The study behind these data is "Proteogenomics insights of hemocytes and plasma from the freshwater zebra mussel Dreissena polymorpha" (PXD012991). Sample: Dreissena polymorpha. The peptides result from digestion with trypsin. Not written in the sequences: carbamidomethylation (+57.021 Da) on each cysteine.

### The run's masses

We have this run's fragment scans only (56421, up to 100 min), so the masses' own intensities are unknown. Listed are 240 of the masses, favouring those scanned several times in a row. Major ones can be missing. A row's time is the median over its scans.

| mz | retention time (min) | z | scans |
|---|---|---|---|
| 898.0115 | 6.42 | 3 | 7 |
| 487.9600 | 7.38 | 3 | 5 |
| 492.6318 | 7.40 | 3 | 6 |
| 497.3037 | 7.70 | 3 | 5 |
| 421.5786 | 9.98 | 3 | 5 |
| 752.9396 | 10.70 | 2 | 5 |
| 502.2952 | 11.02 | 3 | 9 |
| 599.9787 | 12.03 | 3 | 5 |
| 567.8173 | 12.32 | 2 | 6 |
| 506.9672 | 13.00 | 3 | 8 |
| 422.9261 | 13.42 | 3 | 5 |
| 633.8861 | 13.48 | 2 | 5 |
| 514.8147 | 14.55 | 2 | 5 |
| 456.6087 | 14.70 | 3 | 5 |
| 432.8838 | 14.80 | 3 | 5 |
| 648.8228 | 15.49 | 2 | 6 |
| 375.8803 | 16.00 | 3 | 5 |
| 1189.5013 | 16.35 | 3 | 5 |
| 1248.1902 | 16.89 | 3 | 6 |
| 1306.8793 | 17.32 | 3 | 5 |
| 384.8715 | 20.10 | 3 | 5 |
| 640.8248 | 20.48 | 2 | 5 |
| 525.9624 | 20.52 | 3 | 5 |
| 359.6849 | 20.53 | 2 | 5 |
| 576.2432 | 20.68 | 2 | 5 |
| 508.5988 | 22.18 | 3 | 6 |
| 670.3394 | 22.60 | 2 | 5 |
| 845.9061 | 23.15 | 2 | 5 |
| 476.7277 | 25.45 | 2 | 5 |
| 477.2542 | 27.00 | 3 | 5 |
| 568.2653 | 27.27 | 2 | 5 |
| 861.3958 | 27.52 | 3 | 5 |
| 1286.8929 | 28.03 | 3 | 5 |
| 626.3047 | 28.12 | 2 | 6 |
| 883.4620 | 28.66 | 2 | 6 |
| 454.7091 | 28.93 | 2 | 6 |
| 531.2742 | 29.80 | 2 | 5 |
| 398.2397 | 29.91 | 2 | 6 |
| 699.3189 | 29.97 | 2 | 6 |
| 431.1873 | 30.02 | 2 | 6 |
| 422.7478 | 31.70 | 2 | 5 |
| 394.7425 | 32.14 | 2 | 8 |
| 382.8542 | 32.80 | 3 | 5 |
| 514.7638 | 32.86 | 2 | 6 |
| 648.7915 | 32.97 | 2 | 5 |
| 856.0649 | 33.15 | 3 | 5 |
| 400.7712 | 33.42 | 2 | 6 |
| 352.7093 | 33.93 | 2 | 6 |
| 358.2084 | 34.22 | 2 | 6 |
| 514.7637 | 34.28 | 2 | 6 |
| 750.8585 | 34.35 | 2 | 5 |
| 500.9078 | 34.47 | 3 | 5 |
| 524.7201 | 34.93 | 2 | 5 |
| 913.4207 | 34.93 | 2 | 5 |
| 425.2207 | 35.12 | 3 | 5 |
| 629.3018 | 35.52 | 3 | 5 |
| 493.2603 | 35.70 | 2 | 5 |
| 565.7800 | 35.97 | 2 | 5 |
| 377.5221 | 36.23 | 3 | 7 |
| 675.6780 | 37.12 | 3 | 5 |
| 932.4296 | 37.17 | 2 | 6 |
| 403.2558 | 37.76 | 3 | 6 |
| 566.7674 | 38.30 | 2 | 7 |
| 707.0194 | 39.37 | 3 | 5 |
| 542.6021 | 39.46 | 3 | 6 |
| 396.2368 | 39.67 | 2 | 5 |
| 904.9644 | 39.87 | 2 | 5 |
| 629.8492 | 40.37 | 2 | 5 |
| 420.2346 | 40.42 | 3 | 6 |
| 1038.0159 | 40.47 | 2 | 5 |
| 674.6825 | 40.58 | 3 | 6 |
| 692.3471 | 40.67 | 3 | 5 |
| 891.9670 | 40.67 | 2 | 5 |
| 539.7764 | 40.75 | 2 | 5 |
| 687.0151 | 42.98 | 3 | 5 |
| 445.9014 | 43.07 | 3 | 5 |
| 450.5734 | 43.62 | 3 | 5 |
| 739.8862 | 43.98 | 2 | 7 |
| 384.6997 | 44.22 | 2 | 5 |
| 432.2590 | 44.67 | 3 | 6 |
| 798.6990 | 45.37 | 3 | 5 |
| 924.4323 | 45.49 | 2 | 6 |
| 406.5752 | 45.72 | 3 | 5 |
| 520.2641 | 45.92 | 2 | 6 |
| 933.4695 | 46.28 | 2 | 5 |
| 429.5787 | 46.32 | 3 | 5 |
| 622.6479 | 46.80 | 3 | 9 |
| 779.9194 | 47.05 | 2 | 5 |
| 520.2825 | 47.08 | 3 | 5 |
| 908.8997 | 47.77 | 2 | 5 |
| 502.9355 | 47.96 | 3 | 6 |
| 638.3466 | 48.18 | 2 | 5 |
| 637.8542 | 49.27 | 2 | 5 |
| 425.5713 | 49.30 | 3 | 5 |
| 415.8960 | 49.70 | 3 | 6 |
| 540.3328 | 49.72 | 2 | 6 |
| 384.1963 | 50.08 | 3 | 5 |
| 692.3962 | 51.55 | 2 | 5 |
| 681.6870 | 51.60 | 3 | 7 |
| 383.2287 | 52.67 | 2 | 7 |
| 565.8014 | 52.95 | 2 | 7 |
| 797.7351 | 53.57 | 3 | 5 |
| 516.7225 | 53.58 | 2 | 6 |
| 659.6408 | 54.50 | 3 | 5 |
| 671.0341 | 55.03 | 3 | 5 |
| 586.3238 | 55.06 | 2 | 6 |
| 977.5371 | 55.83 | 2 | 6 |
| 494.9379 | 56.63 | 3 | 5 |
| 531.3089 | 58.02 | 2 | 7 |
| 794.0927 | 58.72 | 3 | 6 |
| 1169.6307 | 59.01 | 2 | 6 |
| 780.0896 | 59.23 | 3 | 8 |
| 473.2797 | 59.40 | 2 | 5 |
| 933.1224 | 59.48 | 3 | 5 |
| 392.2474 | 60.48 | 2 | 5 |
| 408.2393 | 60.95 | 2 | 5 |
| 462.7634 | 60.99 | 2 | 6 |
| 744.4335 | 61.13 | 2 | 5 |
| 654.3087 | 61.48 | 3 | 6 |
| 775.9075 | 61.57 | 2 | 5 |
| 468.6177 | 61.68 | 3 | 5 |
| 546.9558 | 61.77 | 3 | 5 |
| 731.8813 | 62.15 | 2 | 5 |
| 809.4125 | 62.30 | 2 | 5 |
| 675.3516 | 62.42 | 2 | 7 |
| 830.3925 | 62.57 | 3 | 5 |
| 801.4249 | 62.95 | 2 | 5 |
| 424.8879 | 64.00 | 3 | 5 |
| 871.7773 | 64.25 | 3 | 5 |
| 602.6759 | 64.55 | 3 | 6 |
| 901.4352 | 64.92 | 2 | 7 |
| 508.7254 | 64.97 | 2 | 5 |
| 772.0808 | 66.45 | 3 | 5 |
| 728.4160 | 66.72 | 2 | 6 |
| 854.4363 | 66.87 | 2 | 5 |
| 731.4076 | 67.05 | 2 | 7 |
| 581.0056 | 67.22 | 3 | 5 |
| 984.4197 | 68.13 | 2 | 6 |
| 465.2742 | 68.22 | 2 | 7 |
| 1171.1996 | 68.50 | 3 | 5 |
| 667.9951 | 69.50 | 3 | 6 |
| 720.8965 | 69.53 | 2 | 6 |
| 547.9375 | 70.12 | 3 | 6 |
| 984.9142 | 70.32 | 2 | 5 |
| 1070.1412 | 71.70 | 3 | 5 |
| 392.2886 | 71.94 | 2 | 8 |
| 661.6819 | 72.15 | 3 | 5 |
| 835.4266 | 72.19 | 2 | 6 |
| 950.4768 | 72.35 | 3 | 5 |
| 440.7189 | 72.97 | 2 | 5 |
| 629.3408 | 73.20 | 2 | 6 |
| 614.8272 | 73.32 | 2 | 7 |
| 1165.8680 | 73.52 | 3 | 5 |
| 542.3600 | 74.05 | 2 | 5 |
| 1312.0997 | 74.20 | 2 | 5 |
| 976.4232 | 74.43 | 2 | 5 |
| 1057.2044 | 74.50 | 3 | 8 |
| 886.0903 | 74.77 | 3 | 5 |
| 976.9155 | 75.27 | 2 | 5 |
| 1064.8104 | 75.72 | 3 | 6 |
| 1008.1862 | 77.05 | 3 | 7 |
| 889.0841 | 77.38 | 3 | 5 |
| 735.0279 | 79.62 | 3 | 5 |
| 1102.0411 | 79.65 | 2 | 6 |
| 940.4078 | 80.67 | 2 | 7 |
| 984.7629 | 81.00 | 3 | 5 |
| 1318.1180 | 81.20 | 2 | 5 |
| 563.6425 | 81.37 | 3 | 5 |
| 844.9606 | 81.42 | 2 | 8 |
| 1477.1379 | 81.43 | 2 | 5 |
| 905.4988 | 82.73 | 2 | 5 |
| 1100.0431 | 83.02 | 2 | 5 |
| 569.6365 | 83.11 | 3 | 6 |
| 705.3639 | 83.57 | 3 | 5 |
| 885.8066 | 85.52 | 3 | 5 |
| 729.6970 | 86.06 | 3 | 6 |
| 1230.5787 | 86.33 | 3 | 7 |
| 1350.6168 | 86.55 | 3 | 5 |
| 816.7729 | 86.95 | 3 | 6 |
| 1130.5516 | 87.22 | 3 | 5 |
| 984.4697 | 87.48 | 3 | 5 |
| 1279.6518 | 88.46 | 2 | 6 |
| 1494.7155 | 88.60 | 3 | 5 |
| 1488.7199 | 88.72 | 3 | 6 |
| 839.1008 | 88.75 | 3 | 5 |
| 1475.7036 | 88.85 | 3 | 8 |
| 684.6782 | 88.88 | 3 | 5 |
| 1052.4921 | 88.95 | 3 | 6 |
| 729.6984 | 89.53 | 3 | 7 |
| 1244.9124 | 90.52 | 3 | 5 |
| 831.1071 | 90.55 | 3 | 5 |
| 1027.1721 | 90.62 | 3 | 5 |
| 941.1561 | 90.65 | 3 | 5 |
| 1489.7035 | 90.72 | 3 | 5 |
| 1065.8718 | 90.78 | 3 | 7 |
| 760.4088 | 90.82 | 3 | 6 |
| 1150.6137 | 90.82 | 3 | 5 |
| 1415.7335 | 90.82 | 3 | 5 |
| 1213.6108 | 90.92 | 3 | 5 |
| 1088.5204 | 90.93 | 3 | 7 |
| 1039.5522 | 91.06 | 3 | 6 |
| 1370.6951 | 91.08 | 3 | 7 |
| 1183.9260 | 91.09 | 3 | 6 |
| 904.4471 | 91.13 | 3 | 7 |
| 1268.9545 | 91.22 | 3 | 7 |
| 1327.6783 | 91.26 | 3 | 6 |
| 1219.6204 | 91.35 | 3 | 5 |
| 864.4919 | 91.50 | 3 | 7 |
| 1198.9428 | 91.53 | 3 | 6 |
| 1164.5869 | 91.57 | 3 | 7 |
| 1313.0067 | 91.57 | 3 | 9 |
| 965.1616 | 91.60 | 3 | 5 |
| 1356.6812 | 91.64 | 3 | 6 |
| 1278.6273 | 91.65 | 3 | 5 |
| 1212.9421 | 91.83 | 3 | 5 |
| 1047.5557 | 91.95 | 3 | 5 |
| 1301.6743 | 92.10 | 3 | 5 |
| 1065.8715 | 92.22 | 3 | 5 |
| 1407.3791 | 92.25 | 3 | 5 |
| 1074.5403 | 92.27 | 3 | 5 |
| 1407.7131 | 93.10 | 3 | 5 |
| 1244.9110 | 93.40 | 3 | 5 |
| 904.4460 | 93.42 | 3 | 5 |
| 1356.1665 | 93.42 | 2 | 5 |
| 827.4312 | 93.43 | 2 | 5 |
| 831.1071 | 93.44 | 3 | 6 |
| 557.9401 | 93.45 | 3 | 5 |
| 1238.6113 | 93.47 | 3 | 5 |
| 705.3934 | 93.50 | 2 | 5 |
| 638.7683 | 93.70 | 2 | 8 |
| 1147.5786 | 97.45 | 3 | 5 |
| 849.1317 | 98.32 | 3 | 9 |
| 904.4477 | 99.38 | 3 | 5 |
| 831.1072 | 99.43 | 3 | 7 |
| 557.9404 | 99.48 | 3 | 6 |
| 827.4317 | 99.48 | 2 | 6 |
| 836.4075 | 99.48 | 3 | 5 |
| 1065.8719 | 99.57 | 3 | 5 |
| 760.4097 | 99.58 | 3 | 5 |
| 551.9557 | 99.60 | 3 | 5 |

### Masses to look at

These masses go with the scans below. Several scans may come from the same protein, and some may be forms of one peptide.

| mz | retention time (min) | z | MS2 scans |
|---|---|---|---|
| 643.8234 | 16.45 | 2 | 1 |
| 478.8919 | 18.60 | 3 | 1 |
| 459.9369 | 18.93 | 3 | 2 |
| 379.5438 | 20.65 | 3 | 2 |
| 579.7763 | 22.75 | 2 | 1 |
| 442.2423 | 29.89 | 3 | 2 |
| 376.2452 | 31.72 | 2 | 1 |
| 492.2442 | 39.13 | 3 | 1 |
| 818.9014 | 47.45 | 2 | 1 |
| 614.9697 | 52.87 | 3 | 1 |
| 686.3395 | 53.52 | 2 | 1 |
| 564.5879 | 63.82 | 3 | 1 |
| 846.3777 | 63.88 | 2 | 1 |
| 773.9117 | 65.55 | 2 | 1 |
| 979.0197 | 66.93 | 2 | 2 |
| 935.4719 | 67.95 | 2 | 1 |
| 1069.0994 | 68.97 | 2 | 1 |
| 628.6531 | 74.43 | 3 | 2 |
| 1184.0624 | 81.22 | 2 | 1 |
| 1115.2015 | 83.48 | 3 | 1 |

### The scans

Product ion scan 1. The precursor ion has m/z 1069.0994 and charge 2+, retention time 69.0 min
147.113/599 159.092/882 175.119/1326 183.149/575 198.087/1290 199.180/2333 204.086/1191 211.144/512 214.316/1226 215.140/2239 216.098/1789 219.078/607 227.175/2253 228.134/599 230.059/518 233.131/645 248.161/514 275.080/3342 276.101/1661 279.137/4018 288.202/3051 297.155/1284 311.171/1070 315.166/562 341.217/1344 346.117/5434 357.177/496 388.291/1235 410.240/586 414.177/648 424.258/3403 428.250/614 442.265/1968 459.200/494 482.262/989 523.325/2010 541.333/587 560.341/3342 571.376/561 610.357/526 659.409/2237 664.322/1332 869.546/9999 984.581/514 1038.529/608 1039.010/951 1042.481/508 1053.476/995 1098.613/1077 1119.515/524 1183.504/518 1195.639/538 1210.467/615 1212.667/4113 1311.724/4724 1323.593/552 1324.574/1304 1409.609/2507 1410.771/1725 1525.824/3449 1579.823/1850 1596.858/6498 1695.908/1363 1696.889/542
Peak identities: 147.113: y1, 388.291: y3, 560.341: y5, 659.409: y6, 869.546: y8, 984.581: y9, 1098.613: y10, 1212.667: y11, 1311.724: y12, 1525.824: y14, 1596.858: y15, 1695.908: y16, 227.175: b2, 341.217: b3, 442.265: b4, 541.333: b5, 1195.639: y11-NH3, 1579.823: y15-NH3, 424.258: b4-H2O, 523.325: b5-H2O, 199.180: a2, 183.149: int. PI-CO, 198.087: int. NT-H2O, 211.144: int. PI, 216.098: int. NT, 228.134: int. IN, 297.155: int. NTV-H2O, 315.166: int. NTV, 428.250: int. INTV, 482.262: int. PIVGD, 610.357: int. PIVGDK
ID: LINTVADVVNNDPIVGDKLK (firm, 99%)
Source protein: Alpha-1,4 glucan phosphorylase (DPMN_089212, A0A9D4KVJ3)

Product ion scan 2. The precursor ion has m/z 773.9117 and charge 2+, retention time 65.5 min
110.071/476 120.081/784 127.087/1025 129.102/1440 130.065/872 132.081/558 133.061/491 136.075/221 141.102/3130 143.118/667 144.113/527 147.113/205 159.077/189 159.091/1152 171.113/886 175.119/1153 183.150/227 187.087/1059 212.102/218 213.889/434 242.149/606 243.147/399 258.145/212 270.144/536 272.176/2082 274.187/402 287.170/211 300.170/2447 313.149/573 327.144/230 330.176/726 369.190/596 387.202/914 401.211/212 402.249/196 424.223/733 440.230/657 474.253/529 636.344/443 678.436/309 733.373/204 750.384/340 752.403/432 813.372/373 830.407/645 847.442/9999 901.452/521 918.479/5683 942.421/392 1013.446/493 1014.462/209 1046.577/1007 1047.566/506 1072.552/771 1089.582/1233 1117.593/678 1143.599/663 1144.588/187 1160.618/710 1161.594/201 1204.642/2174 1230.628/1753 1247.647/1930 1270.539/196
Peak identities: 175.119: y1, 402.249: y3, 636.344: y5, 750.384: y6, 847.442: y7, 424.223: y7 2+, 918.479: y8, 1089.582: y9, 1160.618: y10, 1247.647: y11, 300.170: b2, 387.202: b3, 830.407: y7-NH3, 901.452: y8-NH3, 1072.552: y9-NH3, 1143.599: y10-NH3, 1230.628: y11-NH3, 369.190: b3-H2O, 440.230: b4-H2O, 272.176: a2, 159.077: int. SA, 212.102: int. PN, 243.147: int. AK(carb), 330.176: int. SAK(carb), 401.211: int. SAK(carb)A, 120.081: F immonium, 159.091: W immonium
ID: LWSAK(carb)APNSFNLR (good, 90%)
Source protein: Alpha-1,4 glucan phosphorylase (DPMN_089212, A0A9D4KVJ3)

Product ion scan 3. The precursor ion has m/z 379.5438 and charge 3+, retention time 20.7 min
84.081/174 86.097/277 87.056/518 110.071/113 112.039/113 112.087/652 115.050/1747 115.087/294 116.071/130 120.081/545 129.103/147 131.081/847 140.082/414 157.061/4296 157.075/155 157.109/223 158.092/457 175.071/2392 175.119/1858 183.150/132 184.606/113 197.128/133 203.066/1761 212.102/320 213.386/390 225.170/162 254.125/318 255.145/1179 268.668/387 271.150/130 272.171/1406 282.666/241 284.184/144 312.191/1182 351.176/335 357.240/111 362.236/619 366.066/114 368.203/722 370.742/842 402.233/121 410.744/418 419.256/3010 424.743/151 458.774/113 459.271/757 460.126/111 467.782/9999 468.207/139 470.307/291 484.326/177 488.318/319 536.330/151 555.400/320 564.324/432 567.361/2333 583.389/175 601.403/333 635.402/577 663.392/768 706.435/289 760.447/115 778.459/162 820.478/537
Peak identities: 175.119: y1, 272.171: y2, 470.307: y4, 567.361: y5, 284.184: y5 2+, 362.236: y6 2+, 419.256: y7 2+, 467.782: y8 2+, 312.191: y8 3+, 203.066: b2, 157.109: y1-H2O, 158.092: y1-NH3, 255.145: y2-NH3, 706.435: y6-NH3, 820.478: y7-NH3, 410.744: y7-NH3 2+, 459.271: y8-NH3 2+, 175.071: a2, 197.128: int. PV, 212.102: int. PN, 271.150: int. NR, 368.203: int. PNR, 564.324: int. PNRPV, 663.392: int. PNRPVV, 87.056: N immonium, 112.087: R-NH3 immonium
ID: SDPNRPVVPR (firm, 99%)
Source protein: Alpha-1,4 glucan phosphorylase (DPMN_089212, A0A9D4KVJ3)

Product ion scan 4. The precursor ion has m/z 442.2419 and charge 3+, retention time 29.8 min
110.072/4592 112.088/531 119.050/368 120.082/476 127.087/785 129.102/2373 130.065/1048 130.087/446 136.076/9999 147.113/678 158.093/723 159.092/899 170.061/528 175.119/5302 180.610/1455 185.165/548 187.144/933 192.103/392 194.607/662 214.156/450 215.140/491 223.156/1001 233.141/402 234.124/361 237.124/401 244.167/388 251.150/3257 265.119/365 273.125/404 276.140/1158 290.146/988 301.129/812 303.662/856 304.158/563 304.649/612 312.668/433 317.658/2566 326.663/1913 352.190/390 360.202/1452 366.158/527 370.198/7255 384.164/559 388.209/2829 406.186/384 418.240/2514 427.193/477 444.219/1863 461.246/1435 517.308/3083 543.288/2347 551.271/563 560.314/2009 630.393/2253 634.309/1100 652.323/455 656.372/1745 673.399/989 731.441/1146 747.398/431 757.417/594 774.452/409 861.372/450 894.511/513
Peak identities: 175.119: y1, 290.146: y2, 461.246: y3, 560.314: y4, 673.399: y5, 774.452: y6, 251.150: b2, 388.209: b3, 194.607: b3 2+, 551.271: b4, 276.140: b4 2+, 652.323: b5, 326.663: b5 2+, 158.093: y1-NH3, 444.219: y3-NH3, 543.288: y4-NH3, 656.372: y5-NH3, 757.417: y6-NH3, 233.141: b2-H2O, 370.198: b3-H2O, 634.309: b5-H2O, 317.658: b5-H2O 2+, 747.398: b6-H2O, 223.156: a2, 187.144: int. TL-CO, 215.140: int. TL, 237.124: int. YT-CO, 265.119: int. YT, 301.129: int. HY, 110.072: H immonium, 112.088: R-NH3 immonium, 136.076: Y immonium
ID: HLHYTLVK(carb)DR (good, 90%)
Source protein: Alpha-1,4 glucan phosphorylase (DPMN_089212, A0A9D4KVJ3)

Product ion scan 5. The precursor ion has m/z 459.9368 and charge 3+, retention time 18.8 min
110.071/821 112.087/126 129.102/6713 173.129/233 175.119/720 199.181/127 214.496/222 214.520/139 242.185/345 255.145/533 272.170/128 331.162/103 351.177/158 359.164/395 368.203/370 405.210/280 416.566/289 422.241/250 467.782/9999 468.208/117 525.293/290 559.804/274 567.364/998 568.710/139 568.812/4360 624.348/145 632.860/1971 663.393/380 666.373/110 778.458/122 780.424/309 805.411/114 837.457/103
Compared with scan 3, this peptide measures about 241.18 Da heavier. Recurring here: that scan's y1, y2, y5 and y8 2+.
Peak identities: 175.119: y1, 272.170: y2, 567.364: y5, 467.782: y8 2+, 525.293: y9 2+, 568.812: y10 2+, 632.860: y11 2+, 422.241: y11 3+, 242.185: b2, 255.145: y2-NH3, 559.804: y10-H2O 2+, 624.348: y11-NH3 2+, 331.162: int. KSD, 368.203: int. PNR, 663.393: int. PNRPVV, 112.087: R-NH3 immonium
ID: IKSDPNRPVVPR (firm, 99%)
Source protein: Alpha-1,4 glucan phosphorylase (DPMN_089212, A0A9D4KVJ3)

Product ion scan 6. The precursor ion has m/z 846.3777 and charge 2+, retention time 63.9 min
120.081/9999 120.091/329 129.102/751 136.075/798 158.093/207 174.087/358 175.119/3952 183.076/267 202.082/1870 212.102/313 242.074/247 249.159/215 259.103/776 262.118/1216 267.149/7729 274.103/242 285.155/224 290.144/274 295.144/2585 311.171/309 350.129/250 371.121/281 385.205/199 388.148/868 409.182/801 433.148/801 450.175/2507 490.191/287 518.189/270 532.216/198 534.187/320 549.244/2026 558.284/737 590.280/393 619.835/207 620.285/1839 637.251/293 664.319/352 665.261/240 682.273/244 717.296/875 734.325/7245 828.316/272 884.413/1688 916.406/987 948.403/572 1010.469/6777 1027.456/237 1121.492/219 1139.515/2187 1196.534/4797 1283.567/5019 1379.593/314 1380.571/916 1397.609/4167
Peak identities: 175.119: y1, 290.144: y2, 450.175: y3, 549.244: y4, 620.285: y5, 734.325: y6, 1010.469: y8, 1139.515: y9, 1196.534: y10, 1283.567: y11, 1397.609: y12, 295.144: b2, 409.182: b3, 682.273: b6, 158.093: y1-NH3, 433.148: y3-NH3, 532.216: y4-NH3, 717.296: y6-NH3, 1121.492: y9-H2O, 1379.593: y12-H2O, 1380.571: y12-NH3, 665.261: b6-NH3, 828.316: b7-NH3, 267.149: a2, 174.087: int. NS-CO, 202.082: int. NS, 259.103: int. NSG, 262.118: int. FN, 274.103: int. SGE, 285.155: int. NAV, 388.148: int. NSGE, 120.081: F immonium, 136.075: Y immonium
ID: FFNSGEYINAVCDR (firm, 99%)
Source protein: Alpha-1,4 glucan phosphorylase (DPMN_089212, A0A9D4KVJ3)

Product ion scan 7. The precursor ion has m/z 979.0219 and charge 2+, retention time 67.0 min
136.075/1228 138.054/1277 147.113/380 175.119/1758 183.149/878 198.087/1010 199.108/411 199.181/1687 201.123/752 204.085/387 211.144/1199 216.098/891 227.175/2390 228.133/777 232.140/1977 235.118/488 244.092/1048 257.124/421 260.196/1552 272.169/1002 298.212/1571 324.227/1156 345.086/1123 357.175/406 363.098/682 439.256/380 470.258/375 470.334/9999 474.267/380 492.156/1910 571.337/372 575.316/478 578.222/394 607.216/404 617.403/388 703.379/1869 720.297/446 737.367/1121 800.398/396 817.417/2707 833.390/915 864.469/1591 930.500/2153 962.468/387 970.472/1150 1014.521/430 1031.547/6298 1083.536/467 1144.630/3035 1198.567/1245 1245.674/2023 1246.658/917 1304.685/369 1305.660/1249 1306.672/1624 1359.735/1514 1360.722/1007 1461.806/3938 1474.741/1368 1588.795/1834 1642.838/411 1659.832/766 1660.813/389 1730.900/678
Peak identities: 175.119: y1, 232.140: y2, 474.267: y4, 575.316: y5, 703.379: y7, 817.417: y8, 930.500: y9, 1031.547: y10, 1144.630: y11, 1245.674: y12, 1359.735: y13, 1474.741: y14, 1588.795: y15, 1659.832: y16, 227.175: b2, 298.212: b3, 800.398: y8-NH3, 1014.521: y10-NH3, 199.181: a2, 198.087: int. NT-H2O, 216.098: int. NT, 228.133: int. LN, 257.124: int. AAN
ID: LLAANDNTITLNGATLEGR (firm, 99%)
Source protein: Uncharacterized protein (DPMN_185310, A0A9D4DK61)

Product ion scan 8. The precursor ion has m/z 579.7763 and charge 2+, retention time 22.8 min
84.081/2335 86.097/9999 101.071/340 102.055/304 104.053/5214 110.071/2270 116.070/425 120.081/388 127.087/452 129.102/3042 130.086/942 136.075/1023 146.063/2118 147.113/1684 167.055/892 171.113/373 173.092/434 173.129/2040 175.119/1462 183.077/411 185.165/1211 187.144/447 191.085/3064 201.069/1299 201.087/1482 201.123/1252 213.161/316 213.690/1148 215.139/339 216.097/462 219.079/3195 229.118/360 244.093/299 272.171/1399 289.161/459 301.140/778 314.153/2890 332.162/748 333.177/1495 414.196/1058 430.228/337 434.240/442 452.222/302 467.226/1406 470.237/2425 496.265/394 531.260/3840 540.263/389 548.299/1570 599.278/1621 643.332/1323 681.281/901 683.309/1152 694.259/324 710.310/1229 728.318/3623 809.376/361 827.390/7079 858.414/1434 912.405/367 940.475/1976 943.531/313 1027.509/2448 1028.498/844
Peak identities: 147.113: y1, 333.177: y3, 470.237: y4, 599.278: y5, 728.318: y6, 827.390: y7, 414.196: y7 2+, 940.475: y8, 1027.509: y9, 219.079: b2, 332.162: b3, 129.102: y1-H2O, 130.086: y1-NH3, 452.222: y4-H2O, 710.310: y6-H2O, 809.376: y7-H2O, 201.069: b2-H2O, 314.153: b3-H2O, 191.085: a2, 173.129: int. SI-CO, 185.165: int. IV-CO, 201.123: int. SI, 213.161: int. IV, 229.118: int. VE, 84.081: K-NH3 immonium, 86.097: L/I immonium, 102.055: E immonium, 104.053: M immonium, 110.071: H immonium
ID: MSIVEEHGEK (firm, 99%)
Source protein: Alpha-1,4 glucan phosphorylase (DPMN_089212, A0A9D4KVJ3)

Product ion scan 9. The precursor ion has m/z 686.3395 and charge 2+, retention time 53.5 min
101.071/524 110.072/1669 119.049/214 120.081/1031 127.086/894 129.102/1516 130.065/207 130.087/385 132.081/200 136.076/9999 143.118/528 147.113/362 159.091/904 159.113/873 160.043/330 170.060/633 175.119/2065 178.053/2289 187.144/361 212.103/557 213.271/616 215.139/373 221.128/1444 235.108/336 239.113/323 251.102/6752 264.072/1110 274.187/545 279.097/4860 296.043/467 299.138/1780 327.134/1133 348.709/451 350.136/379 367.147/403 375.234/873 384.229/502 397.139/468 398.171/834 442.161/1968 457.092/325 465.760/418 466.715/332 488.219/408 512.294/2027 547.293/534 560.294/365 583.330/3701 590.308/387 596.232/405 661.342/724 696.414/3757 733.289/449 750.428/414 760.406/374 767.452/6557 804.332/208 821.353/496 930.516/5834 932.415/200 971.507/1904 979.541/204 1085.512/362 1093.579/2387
Peak identities: 175.119: y1, 274.187: y2, 375.234: y3, 512.294: y4, 583.330: y5, 696.414: y6, 348.709: y6 2+, 767.452: y7, 384.229: y7 2+, 930.516: y8, 465.760: y8 2+, 1093.579: y9, 547.293: y9 2+, 279.097: b2, 442.161: b3, 750.428: y7-NH3, 251.102: a2, 235.108: int. YA, 239.113: int. HT, 299.138: int. YY-CO, 327.134: int. YY, 398.171: int. YYA, 110.072: H immonium, 136.076: Y immonium
ID: DYYYALAHTVR (firm, 99%)
Source protein: Alpha-1,4 glucan phosphorylase (DPMN_089212, A0A9D4KVJ3)

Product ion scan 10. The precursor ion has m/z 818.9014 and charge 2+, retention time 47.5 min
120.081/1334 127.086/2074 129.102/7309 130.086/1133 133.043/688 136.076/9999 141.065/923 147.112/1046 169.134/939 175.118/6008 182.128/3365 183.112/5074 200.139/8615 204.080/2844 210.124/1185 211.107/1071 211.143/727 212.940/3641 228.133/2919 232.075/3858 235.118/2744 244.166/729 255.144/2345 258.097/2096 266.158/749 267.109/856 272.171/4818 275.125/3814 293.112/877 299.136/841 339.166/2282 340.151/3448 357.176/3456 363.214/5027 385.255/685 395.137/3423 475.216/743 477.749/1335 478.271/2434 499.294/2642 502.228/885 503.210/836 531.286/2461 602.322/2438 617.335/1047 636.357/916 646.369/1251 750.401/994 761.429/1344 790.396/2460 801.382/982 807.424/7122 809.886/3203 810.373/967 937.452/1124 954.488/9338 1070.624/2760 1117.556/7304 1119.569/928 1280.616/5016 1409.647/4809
Peak identities: 175.118: y1, 272.171: y2, 385.255: y3, 499.294: y4, 636.357: y5, 750.401: y6, 807.424: y7, 954.488: y8, 477.749: y8 2+, 1117.556: y9, 1280.616: y10, 1409.647: y11, 228.133: b2, 357.176: b3, 255.144: y2-NH3, 790.396: y7-NH3, 937.452: y8-NH3, 210.124: b2-H2O, 211.107: b2-NH3, 339.166: b3-H2O, 340.151: b3-NH3, 502.228: b4-H2O, 503.210: b4-NH3, 200.139: a2, 809.886: prec-H2O 2+, 810.373: prec-NH3 2+, 211.143: int. LP, 293.112: int. EY, 120.081: F immonium, 136.076: Y immonium
ID: QVEYYFGNHNLPR (firm, 99%)
Source protein: Uncharacterized protein (DPMN_185310, A0A9D4DK61)

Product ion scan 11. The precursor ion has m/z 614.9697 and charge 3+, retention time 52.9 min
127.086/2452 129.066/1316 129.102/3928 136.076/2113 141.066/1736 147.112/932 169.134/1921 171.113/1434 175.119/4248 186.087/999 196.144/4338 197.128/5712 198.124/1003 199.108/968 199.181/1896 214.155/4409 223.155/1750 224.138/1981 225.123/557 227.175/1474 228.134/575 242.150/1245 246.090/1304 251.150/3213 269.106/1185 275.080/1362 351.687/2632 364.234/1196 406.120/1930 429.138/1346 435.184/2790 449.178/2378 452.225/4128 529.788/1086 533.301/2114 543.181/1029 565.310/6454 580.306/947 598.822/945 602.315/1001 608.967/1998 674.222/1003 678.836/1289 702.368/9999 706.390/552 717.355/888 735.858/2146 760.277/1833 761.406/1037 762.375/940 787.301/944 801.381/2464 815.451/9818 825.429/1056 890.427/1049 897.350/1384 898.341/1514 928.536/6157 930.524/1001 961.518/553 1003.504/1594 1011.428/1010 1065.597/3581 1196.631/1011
Peak identities: 175.119: y1, 452.225: y3, 565.310: y4, 702.368: y5, 351.687: y5 2+, 815.451: y6, 928.536: y7, 1065.597: y8, 533.301: y8 2+, 1196.631: y9, 598.822: y9 2+, 678.836: y10 2+, 735.858: y11 2+, 801.381: y12 2+, 242.150: b2, 224.138: b2-H2O, 225.123: b2-NH3, 897.350: b7-H2O, 898.341: b7-NH3, 449.178: b7-H2O 2+, 1011.428: b8-NH3, 214.155: a2, 608.967: prec-H2O 3+, 199.181: int. II-CO, 223.155: int. HI-CO, 227.175: int. II, 246.090: int. MN, 251.150: int. HI, 269.106: int. MH, 275.080: int. NC, 364.234: int. HII, 406.120: int. MNC, 429.138: int. CMH, 543.181: int. NCMH, 136.076: Y immonium
ID: QLMNCMHIIHLYNR (firm, 99%)
Source protein: Alpha-1,4 glucan phosphorylase (DPMN_089212, A0A9D4KVJ3)

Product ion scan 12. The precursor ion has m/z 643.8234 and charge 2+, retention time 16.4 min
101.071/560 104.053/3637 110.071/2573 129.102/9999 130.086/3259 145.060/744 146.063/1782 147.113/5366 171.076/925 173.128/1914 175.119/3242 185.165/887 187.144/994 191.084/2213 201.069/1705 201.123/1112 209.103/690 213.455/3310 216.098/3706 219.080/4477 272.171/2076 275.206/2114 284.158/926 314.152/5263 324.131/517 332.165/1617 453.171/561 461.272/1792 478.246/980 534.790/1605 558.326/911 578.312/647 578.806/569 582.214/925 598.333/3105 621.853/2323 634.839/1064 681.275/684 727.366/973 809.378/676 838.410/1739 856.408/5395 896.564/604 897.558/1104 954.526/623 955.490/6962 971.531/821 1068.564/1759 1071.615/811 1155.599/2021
Compared with scan 8, this peptide measures about 128.09 Da heavier. The peaks in common include scan 8's b2, b3 and y1. Shifted by that mass: that scan's y3 to 461.272 (y4 here), y4 to 598.333 (y5 here), y5 to 727.366 (y6 here), y6 to 856.408 (y7 here), y7 to 955.490 (y8 here).
Peak identities: 147.113: y1, 275.206: y2, 461.272: y4, 598.333: y5, 727.366: y6, 856.408: y7, 955.490: y8, 478.246: y8 2+, 1068.564: y9, 534.790: y9 2+, 1155.599: y10, 578.312: y10 2+, 219.080: b2, 332.165: b3, 129.102: y1-H2O, 130.086: y1-NH3, 838.410: y7-H2O, 201.069: b2-H2O, 314.152: b3-H2O, 191.084: a2, 173.128: int. SI-CO, 201.123: int. SI, 324.131: int. EHG, 453.171: int. EEHG, 104.053: M immonium, 110.071: H immonium
ID: MSIVEEHGEKK (firm, 99%)
Source protein: Alpha-1,4 glucan phosphorylase (DPMN_089212, A0A9D4KVJ3)

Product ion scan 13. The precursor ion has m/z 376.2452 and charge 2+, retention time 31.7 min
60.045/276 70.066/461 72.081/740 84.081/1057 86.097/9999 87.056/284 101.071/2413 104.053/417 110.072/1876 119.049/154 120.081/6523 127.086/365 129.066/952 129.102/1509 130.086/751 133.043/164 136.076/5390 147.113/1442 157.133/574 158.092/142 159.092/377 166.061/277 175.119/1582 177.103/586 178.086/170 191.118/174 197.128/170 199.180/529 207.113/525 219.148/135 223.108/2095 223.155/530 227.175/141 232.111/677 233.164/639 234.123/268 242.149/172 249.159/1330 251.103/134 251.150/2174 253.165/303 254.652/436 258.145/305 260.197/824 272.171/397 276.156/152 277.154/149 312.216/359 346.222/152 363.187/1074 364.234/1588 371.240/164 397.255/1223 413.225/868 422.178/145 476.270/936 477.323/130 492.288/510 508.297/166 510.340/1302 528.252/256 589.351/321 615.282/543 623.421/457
Peak identities: 147.113: y1, 260.197: y2, 397.255: y3, 510.340: y4, 623.421: y5, 312.216: y5 2+, 129.066: b2, 242.149: b3, 492.288: b5, 129.102: y1-H2O, 130.086: y1-NH3, 101.071: a2, 364.234: int. LLH, 84.081: K-NH3 immonium, 86.097: L/I immonium, 110.072: H immonium
ID: GALLHLK (firm, 99%)
Source protein: Uncharacterized protein (DPMN_185310, A0A9D4DK61)

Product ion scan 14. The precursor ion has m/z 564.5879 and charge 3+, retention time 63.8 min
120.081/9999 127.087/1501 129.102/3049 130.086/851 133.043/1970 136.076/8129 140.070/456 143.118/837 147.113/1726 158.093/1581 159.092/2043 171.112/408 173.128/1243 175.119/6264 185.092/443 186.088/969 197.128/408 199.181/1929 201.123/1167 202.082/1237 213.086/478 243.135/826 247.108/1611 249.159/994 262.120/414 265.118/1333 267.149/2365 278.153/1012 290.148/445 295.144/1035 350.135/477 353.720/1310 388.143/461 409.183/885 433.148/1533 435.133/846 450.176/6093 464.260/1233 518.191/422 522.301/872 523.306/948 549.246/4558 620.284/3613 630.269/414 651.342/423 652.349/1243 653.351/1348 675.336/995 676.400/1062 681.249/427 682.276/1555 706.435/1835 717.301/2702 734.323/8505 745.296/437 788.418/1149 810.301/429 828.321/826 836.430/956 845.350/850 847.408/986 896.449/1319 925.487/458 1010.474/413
The same neutral mass as scan 6, in a different charge state and at about the same time. Recurring here: scan 6's b6, y1, y2, y3, y4, y5, y6 and y8.
Peak identities: 175.119: y1, 290.148: y2, 450.176: y3, 549.246: y4, 620.284: y5, 734.323: y6, 847.408: y7, 1010.474: y8, 295.144: b2, 409.183: b3, 682.276: b6, 845.350: b7, 158.093: y1-NH3, 433.148: y3-NH3, 717.301: y6-NH3, 828.321: b7-NH3, 267.149: a2, 143.118: int. AV-CO, 171.112: int. AV, 186.088: int. NA, 202.082: int. NS, 262.120: int. FN, 350.135: int. GEY, 120.081: F immonium, 133.043: C(cam) immonium, 136.076: Y immonium
ID: FFNSGEYINAVCDR (firm, 99%)
Source protein: Alpha-1,4 glucan phosphorylase (DPMN_089212, A0A9D4KVJ3)

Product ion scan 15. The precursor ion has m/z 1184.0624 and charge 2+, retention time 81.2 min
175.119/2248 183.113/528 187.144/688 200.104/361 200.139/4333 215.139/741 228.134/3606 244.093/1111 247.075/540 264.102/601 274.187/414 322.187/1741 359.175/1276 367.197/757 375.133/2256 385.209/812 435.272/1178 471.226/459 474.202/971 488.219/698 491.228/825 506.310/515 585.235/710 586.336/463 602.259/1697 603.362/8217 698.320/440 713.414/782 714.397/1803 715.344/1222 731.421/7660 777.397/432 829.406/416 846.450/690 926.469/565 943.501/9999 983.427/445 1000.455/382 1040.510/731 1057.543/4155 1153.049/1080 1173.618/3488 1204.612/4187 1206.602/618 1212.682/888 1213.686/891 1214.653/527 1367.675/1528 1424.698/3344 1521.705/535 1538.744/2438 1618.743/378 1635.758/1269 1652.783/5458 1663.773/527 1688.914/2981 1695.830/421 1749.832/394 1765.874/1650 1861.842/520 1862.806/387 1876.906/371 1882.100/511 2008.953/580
Peak identities: 175.119: y1, 322.187: y2, 435.272: y3, 506.310: y4, 603.362: y5, 731.421: y6, 846.450: y7, 943.501: y8, 1057.543: y9, 1204.612: y10, 1367.675: y11, 1424.698: y12, 1538.744: y13, 1652.783: y14, 1765.874: y15, 2008.953: y17, 228.134: b2, 359.175: b3, 474.202: b4, 602.259: b5, 715.344: b6, 1000.455: b9, 586.336: y5-NH3, 714.397: y6-NH3, 926.469: y8-NH3, 1040.510: y9-NH3, 1635.758: y14-NH3, 1876.906: y16-NH3, 585.235: b5-NH3, 698.320: b6-NH3, 983.427: b9-NH3, 200.139: a2, 244.093: int. DQ, 247.075: int. MD, 375.133: int. MDQ, 488.219: int. IMDQ
ID: NIMDQINNGYFNPDQPALFR (firm, 99%)
Source protein: a variant or close relative of Alpha-1,4 glucan phosphorylase (DPMN_089212, A0A9D4KVJ3)

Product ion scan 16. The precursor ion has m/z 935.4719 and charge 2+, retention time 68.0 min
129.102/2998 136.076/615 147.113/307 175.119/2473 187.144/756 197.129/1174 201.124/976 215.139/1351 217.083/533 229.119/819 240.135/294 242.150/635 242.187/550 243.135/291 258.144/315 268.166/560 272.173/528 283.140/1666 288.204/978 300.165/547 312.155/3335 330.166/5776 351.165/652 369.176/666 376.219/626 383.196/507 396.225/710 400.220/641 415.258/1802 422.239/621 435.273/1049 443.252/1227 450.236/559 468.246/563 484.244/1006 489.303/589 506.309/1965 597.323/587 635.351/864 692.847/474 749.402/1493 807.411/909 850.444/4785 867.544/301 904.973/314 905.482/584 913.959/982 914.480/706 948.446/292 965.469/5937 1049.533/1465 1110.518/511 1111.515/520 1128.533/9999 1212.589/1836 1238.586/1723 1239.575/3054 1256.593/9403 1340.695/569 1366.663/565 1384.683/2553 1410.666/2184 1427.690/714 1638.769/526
Peak identities: 175.119: y1, 288.204: y2, 435.273: y3, 506.309: y4, 635.351: y5, 749.402: y6, 850.444: y7, 965.469: y8, 1128.533: y9, 1256.593: y10, 1427.690: y11, 215.139: b2, 330.166: b3, 443.252: b4, 905.482: b7, 948.446: y8-NH3, 1110.518: y9-H2O, 1111.515: y9-NH3, 1238.586: y10-H2O, 1239.575: y10-NH3, 1410.666: y11-NH3, 1638.769: y13-NH3, 197.129: b2-H2O, 312.155: b3-H2O, 597.323: b5-NH3, 187.144: a2, 415.258: a4, 201.124: int. DL-CO, 217.083: int. TD, 229.119: int. DL, 272.173: int. K(carb)Q-CO, 300.165: int. K(carb)Q, 400.220: int. DLK(carb), 136.076: Y immonium
ID: LTDLK(carb)QYDTNEAFLR (good, 90%)
Source protein: Alpha-1,4 glucan phosphorylase (DPMN_089212, A0A9D4KVJ3)

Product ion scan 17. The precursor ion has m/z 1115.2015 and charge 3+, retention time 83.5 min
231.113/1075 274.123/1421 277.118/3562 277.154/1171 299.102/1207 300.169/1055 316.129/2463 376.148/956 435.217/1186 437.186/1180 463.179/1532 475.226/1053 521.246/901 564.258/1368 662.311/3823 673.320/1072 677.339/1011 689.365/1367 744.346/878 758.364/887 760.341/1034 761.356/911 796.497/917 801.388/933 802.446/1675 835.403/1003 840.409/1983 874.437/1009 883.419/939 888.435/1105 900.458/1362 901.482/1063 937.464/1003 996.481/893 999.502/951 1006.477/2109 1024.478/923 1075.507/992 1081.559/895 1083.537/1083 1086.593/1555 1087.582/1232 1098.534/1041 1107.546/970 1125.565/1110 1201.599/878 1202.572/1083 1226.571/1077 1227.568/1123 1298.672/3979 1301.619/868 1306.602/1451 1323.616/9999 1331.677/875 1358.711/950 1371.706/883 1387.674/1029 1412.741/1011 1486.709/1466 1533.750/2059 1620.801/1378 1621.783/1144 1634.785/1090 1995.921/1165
Peak identities: 521.246: y4, 835.403: y7, 475.226: y8 2+, 1006.477: y9, 1226.571: y11, 1323.616: y12, 662.311: y12 2+, 1533.750: y14, 1620.801: y15, 1995.921: y18, 673.320: b5, 801.388: b6, 900.458: b7, 1306.602: y12-NH3, 758.364: y14-H2O 2+, 883.419: b7-NH3, 376.148: int. PYD, 463.179: int. PYDS, 1227.568: y11 isotope
ID: K(carb)WVDTQVVFAMPYDSPIPGYGNNTVNTMR (tentative, 40%); else other (tentative, 60%)
Source protein: Alpha-1,4 glucan phosphorylase (DPMN_089212, A0A9D4KVJ3), if the peptide is right

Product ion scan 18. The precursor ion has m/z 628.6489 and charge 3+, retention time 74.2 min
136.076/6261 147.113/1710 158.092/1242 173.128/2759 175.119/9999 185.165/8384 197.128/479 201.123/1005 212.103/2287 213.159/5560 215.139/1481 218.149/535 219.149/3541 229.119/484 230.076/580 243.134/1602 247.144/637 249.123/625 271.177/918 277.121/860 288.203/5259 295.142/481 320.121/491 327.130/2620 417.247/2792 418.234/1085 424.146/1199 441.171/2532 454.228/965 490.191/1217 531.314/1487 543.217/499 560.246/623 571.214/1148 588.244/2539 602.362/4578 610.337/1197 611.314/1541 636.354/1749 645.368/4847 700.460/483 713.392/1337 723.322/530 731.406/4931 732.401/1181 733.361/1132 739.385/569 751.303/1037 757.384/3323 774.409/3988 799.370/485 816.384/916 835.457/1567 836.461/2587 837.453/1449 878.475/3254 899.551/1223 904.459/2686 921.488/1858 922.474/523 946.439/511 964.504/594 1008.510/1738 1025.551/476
Peak identities: 175.119: y1, 288.203: y2, 417.247: y3, 645.368: y5, 774.409: y6, 921.488: y7, 213.159: b2, 816.384: b7, 158.092: y1-NH3, 271.177: y2-NH3, 757.384: y6-NH3, 904.459: y7-NH3, 799.370: b7-NH3, 946.439: b8-NH3, 185.165: a2, 212.103: int. PN, 215.139: int. EL-CO, 230.076: int. ND, 243.134: int. EL, 295.142: int. FF, 327.130: int. PND, 441.171: int. PNDN, 490.191: int. YPND, 588.244: int. PNDNF, 136.076: Y immonium
ID: VLYPNDNFFEGK(carb)ELR (good, 85%); else other (speculative, 15%)
Source protein: Alpha-1,4 glucan phosphorylase (DPMN_089212, A0A9D4KVJ3)

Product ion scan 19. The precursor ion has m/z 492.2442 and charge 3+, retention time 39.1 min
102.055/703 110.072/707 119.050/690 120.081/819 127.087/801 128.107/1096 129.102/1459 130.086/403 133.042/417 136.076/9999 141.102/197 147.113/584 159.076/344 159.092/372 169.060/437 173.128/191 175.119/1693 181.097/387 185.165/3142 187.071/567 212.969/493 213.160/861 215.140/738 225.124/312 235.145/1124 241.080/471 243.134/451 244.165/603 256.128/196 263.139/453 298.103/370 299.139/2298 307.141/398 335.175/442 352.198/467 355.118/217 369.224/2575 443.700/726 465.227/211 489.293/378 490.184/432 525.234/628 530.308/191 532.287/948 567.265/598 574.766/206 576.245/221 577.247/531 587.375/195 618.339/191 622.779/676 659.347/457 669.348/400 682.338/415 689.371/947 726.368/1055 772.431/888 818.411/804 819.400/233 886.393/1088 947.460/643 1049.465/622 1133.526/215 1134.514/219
Peak identities: 147.113: y1, 489.293: y3, 618.339: y4, 689.371: y5, 818.411: y6, 947.460: y7, 1133.526: y9, 567.265: y9 2+, 213.160: b2, 129.102: y1-H2O, 130.086: y1-NH3, 465.227: y7-H2O 2+, 622.779: y10-H2O 2+, 185.165: a2, 102.055: E immonium, 159.092: W immonium
ID: VLEGEEEAERWK (firm, 99%)
Source protein: Uncharacterized protein (DPMN_185310, A0A9D4DK61)
Probable co-eluting peptide: YYVYCGHYPPR, 3+, precursor 492.22. Ions: 175.119: y1, 369.224: y3, 532.287: y4, 669.348: y5, 726.368: y6, 886.393: y7, 1049.465: y8

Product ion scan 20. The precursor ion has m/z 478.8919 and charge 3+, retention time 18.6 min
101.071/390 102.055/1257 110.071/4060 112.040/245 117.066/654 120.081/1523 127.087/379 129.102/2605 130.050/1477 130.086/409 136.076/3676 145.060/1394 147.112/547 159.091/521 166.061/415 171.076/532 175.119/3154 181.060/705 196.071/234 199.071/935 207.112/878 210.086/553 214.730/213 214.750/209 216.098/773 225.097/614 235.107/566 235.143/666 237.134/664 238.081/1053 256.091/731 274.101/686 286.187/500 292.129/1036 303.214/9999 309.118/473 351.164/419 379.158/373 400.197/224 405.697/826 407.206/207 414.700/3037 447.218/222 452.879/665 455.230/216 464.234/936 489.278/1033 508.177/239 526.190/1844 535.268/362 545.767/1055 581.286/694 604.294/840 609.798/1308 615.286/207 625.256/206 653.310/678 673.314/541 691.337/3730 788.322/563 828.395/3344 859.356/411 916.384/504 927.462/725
Peak identities: 175.119: y1, 303.214: y2, 489.278: y4, 691.337: y6, 828.395: y7, 414.700: y7 2+, 927.462: y8, 464.234: y8 2+, 545.767: y9 2+, 581.286: y10 2+, 609.798: y11 2+, 653.310: y12 2+, 130.050: b1, 274.101: b3, 286.187: y2-NH3, 405.697: y7-H2O 2+, 455.230: y8-H2O 2+, 199.071: b2-H2O, 256.091: b3-H2O, 102.055: a1, 117.066: int. SG-CO, 145.060: int. SG, 207.112: int. AY-CO, 216.098: int. SGA, 225.097: int. HS, 235.107: int. AY, 237.134: int. VH, 292.129: int. GAY, 379.158: int. SGAY, 400.197: int. YVH, 110.071: H immonium, 136.076: Y immonium
ID: (ac)-SSGAYVHSDADKR (firm, 99%)
Source protein: Alpha-1,4 glucan phosphorylase (DPMN_089212, A0A9D4KVJ3)

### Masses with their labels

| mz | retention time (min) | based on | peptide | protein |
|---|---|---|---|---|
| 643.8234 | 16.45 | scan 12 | MSIVEEHGEKK | Alpha-1,4 glucan phosphorylase (A0A9D4KVJ3) |
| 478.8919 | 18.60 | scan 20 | (ac)-SSGAYVHSDADKR | Alpha-1,4 glucan phosphorylase (A0A9D4KVJ3) |
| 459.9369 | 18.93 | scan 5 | IKSDPNRPVVPR | Alpha-1,4 glucan phosphorylase (A0A9D4KVJ3) |
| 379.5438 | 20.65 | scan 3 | SDPNRPVVPR | Alpha-1,4 glucan phosphorylase (A0A9D4KVJ3) |
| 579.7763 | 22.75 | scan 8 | MSIVEEHGEK | Alpha-1,4 glucan phosphorylase (A0A9D4KVJ3) |
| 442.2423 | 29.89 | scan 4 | HLHYTLVK(carb)DR | Alpha-1,4 glucan phosphorylase (A0A9D4KVJ3) |
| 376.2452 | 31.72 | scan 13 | GALLHLK | Uncharacterized protein (A0A9D4DK61) |
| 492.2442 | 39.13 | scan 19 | VLEGEEEAERWK | Uncharacterized protein (A0A9D4DK61) |
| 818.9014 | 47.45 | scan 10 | QVEYYFGNHNLPR | Uncharacterized protein (A0A9D4DK61) |
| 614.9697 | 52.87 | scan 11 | QLMNCMHIIHLYNR | Alpha-1,4 glucan phosphorylase (A0A9D4KVJ3) |
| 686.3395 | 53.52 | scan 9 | DYYYALAHTVR | Alpha-1,4 glucan phosphorylase (A0A9D4KVJ3) |
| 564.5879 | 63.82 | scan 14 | FFNSGEYINAVCDR | Alpha-1,4 glucan phosphorylase (A0A9D4KVJ3) |
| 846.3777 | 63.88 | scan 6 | FFNSGEYINAVCDR | Alpha-1,4 glucan phosphorylase (A0A9D4KVJ3) |
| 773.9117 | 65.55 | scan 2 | LWSAK(carb)APNSFNLR | Alpha-1,4 glucan phosphorylase (A0A9D4KVJ3) |
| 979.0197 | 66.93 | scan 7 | LLAANDNTITLNGATLEGR | Uncharacterized protein (A0A9D4DK61) |
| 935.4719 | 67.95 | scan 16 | LTDLK(carb)QYDTNEAFLR | Alpha-1,4 glucan phosphorylase (A0A9D4KVJ3) |
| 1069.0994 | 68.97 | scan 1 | LINTVADVVNNDPIVGDKLK | Alpha-1,4 glucan phosphorylase (A0A9D4KVJ3) |
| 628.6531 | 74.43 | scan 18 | VLYPNDNFFEGK(carb)ELR | Alpha-1,4 glucan phosphorylase (A0A9D4KVJ3) |
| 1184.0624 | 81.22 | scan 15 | NIMDQINNGYFNPDQPALFR | a variant or close relative of Alpha-1,4 glucan phosphorylase (A0A9D4KVJ3) |
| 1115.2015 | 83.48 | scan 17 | K(carb)WVDTQVVFAMPYDSPIPGYGNNTVNTMR (only a guess) | Alpha-1,4 glucan phosphorylase (A0A9D4KVJ3), if the peptide is right |

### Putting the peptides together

- Scans 1, 2, 3, 4, 5, 6, 8, 9, 11, 12, 14, 15, 16, 18 and 20: 14 peptides of Alpha-1,4 glucan phosphorylase (DPMN_089212, A0A9D4KVJ3) or of its close relatives. Scan 17 may belong here too.
- Scans 7, 10, 13 and 19: 4 peptides of Uncharacterized protein (DPMN_185310, A0A9D4DK61). These scans cover residues 230-242, 440-446 and 496-526 of its 604 residues.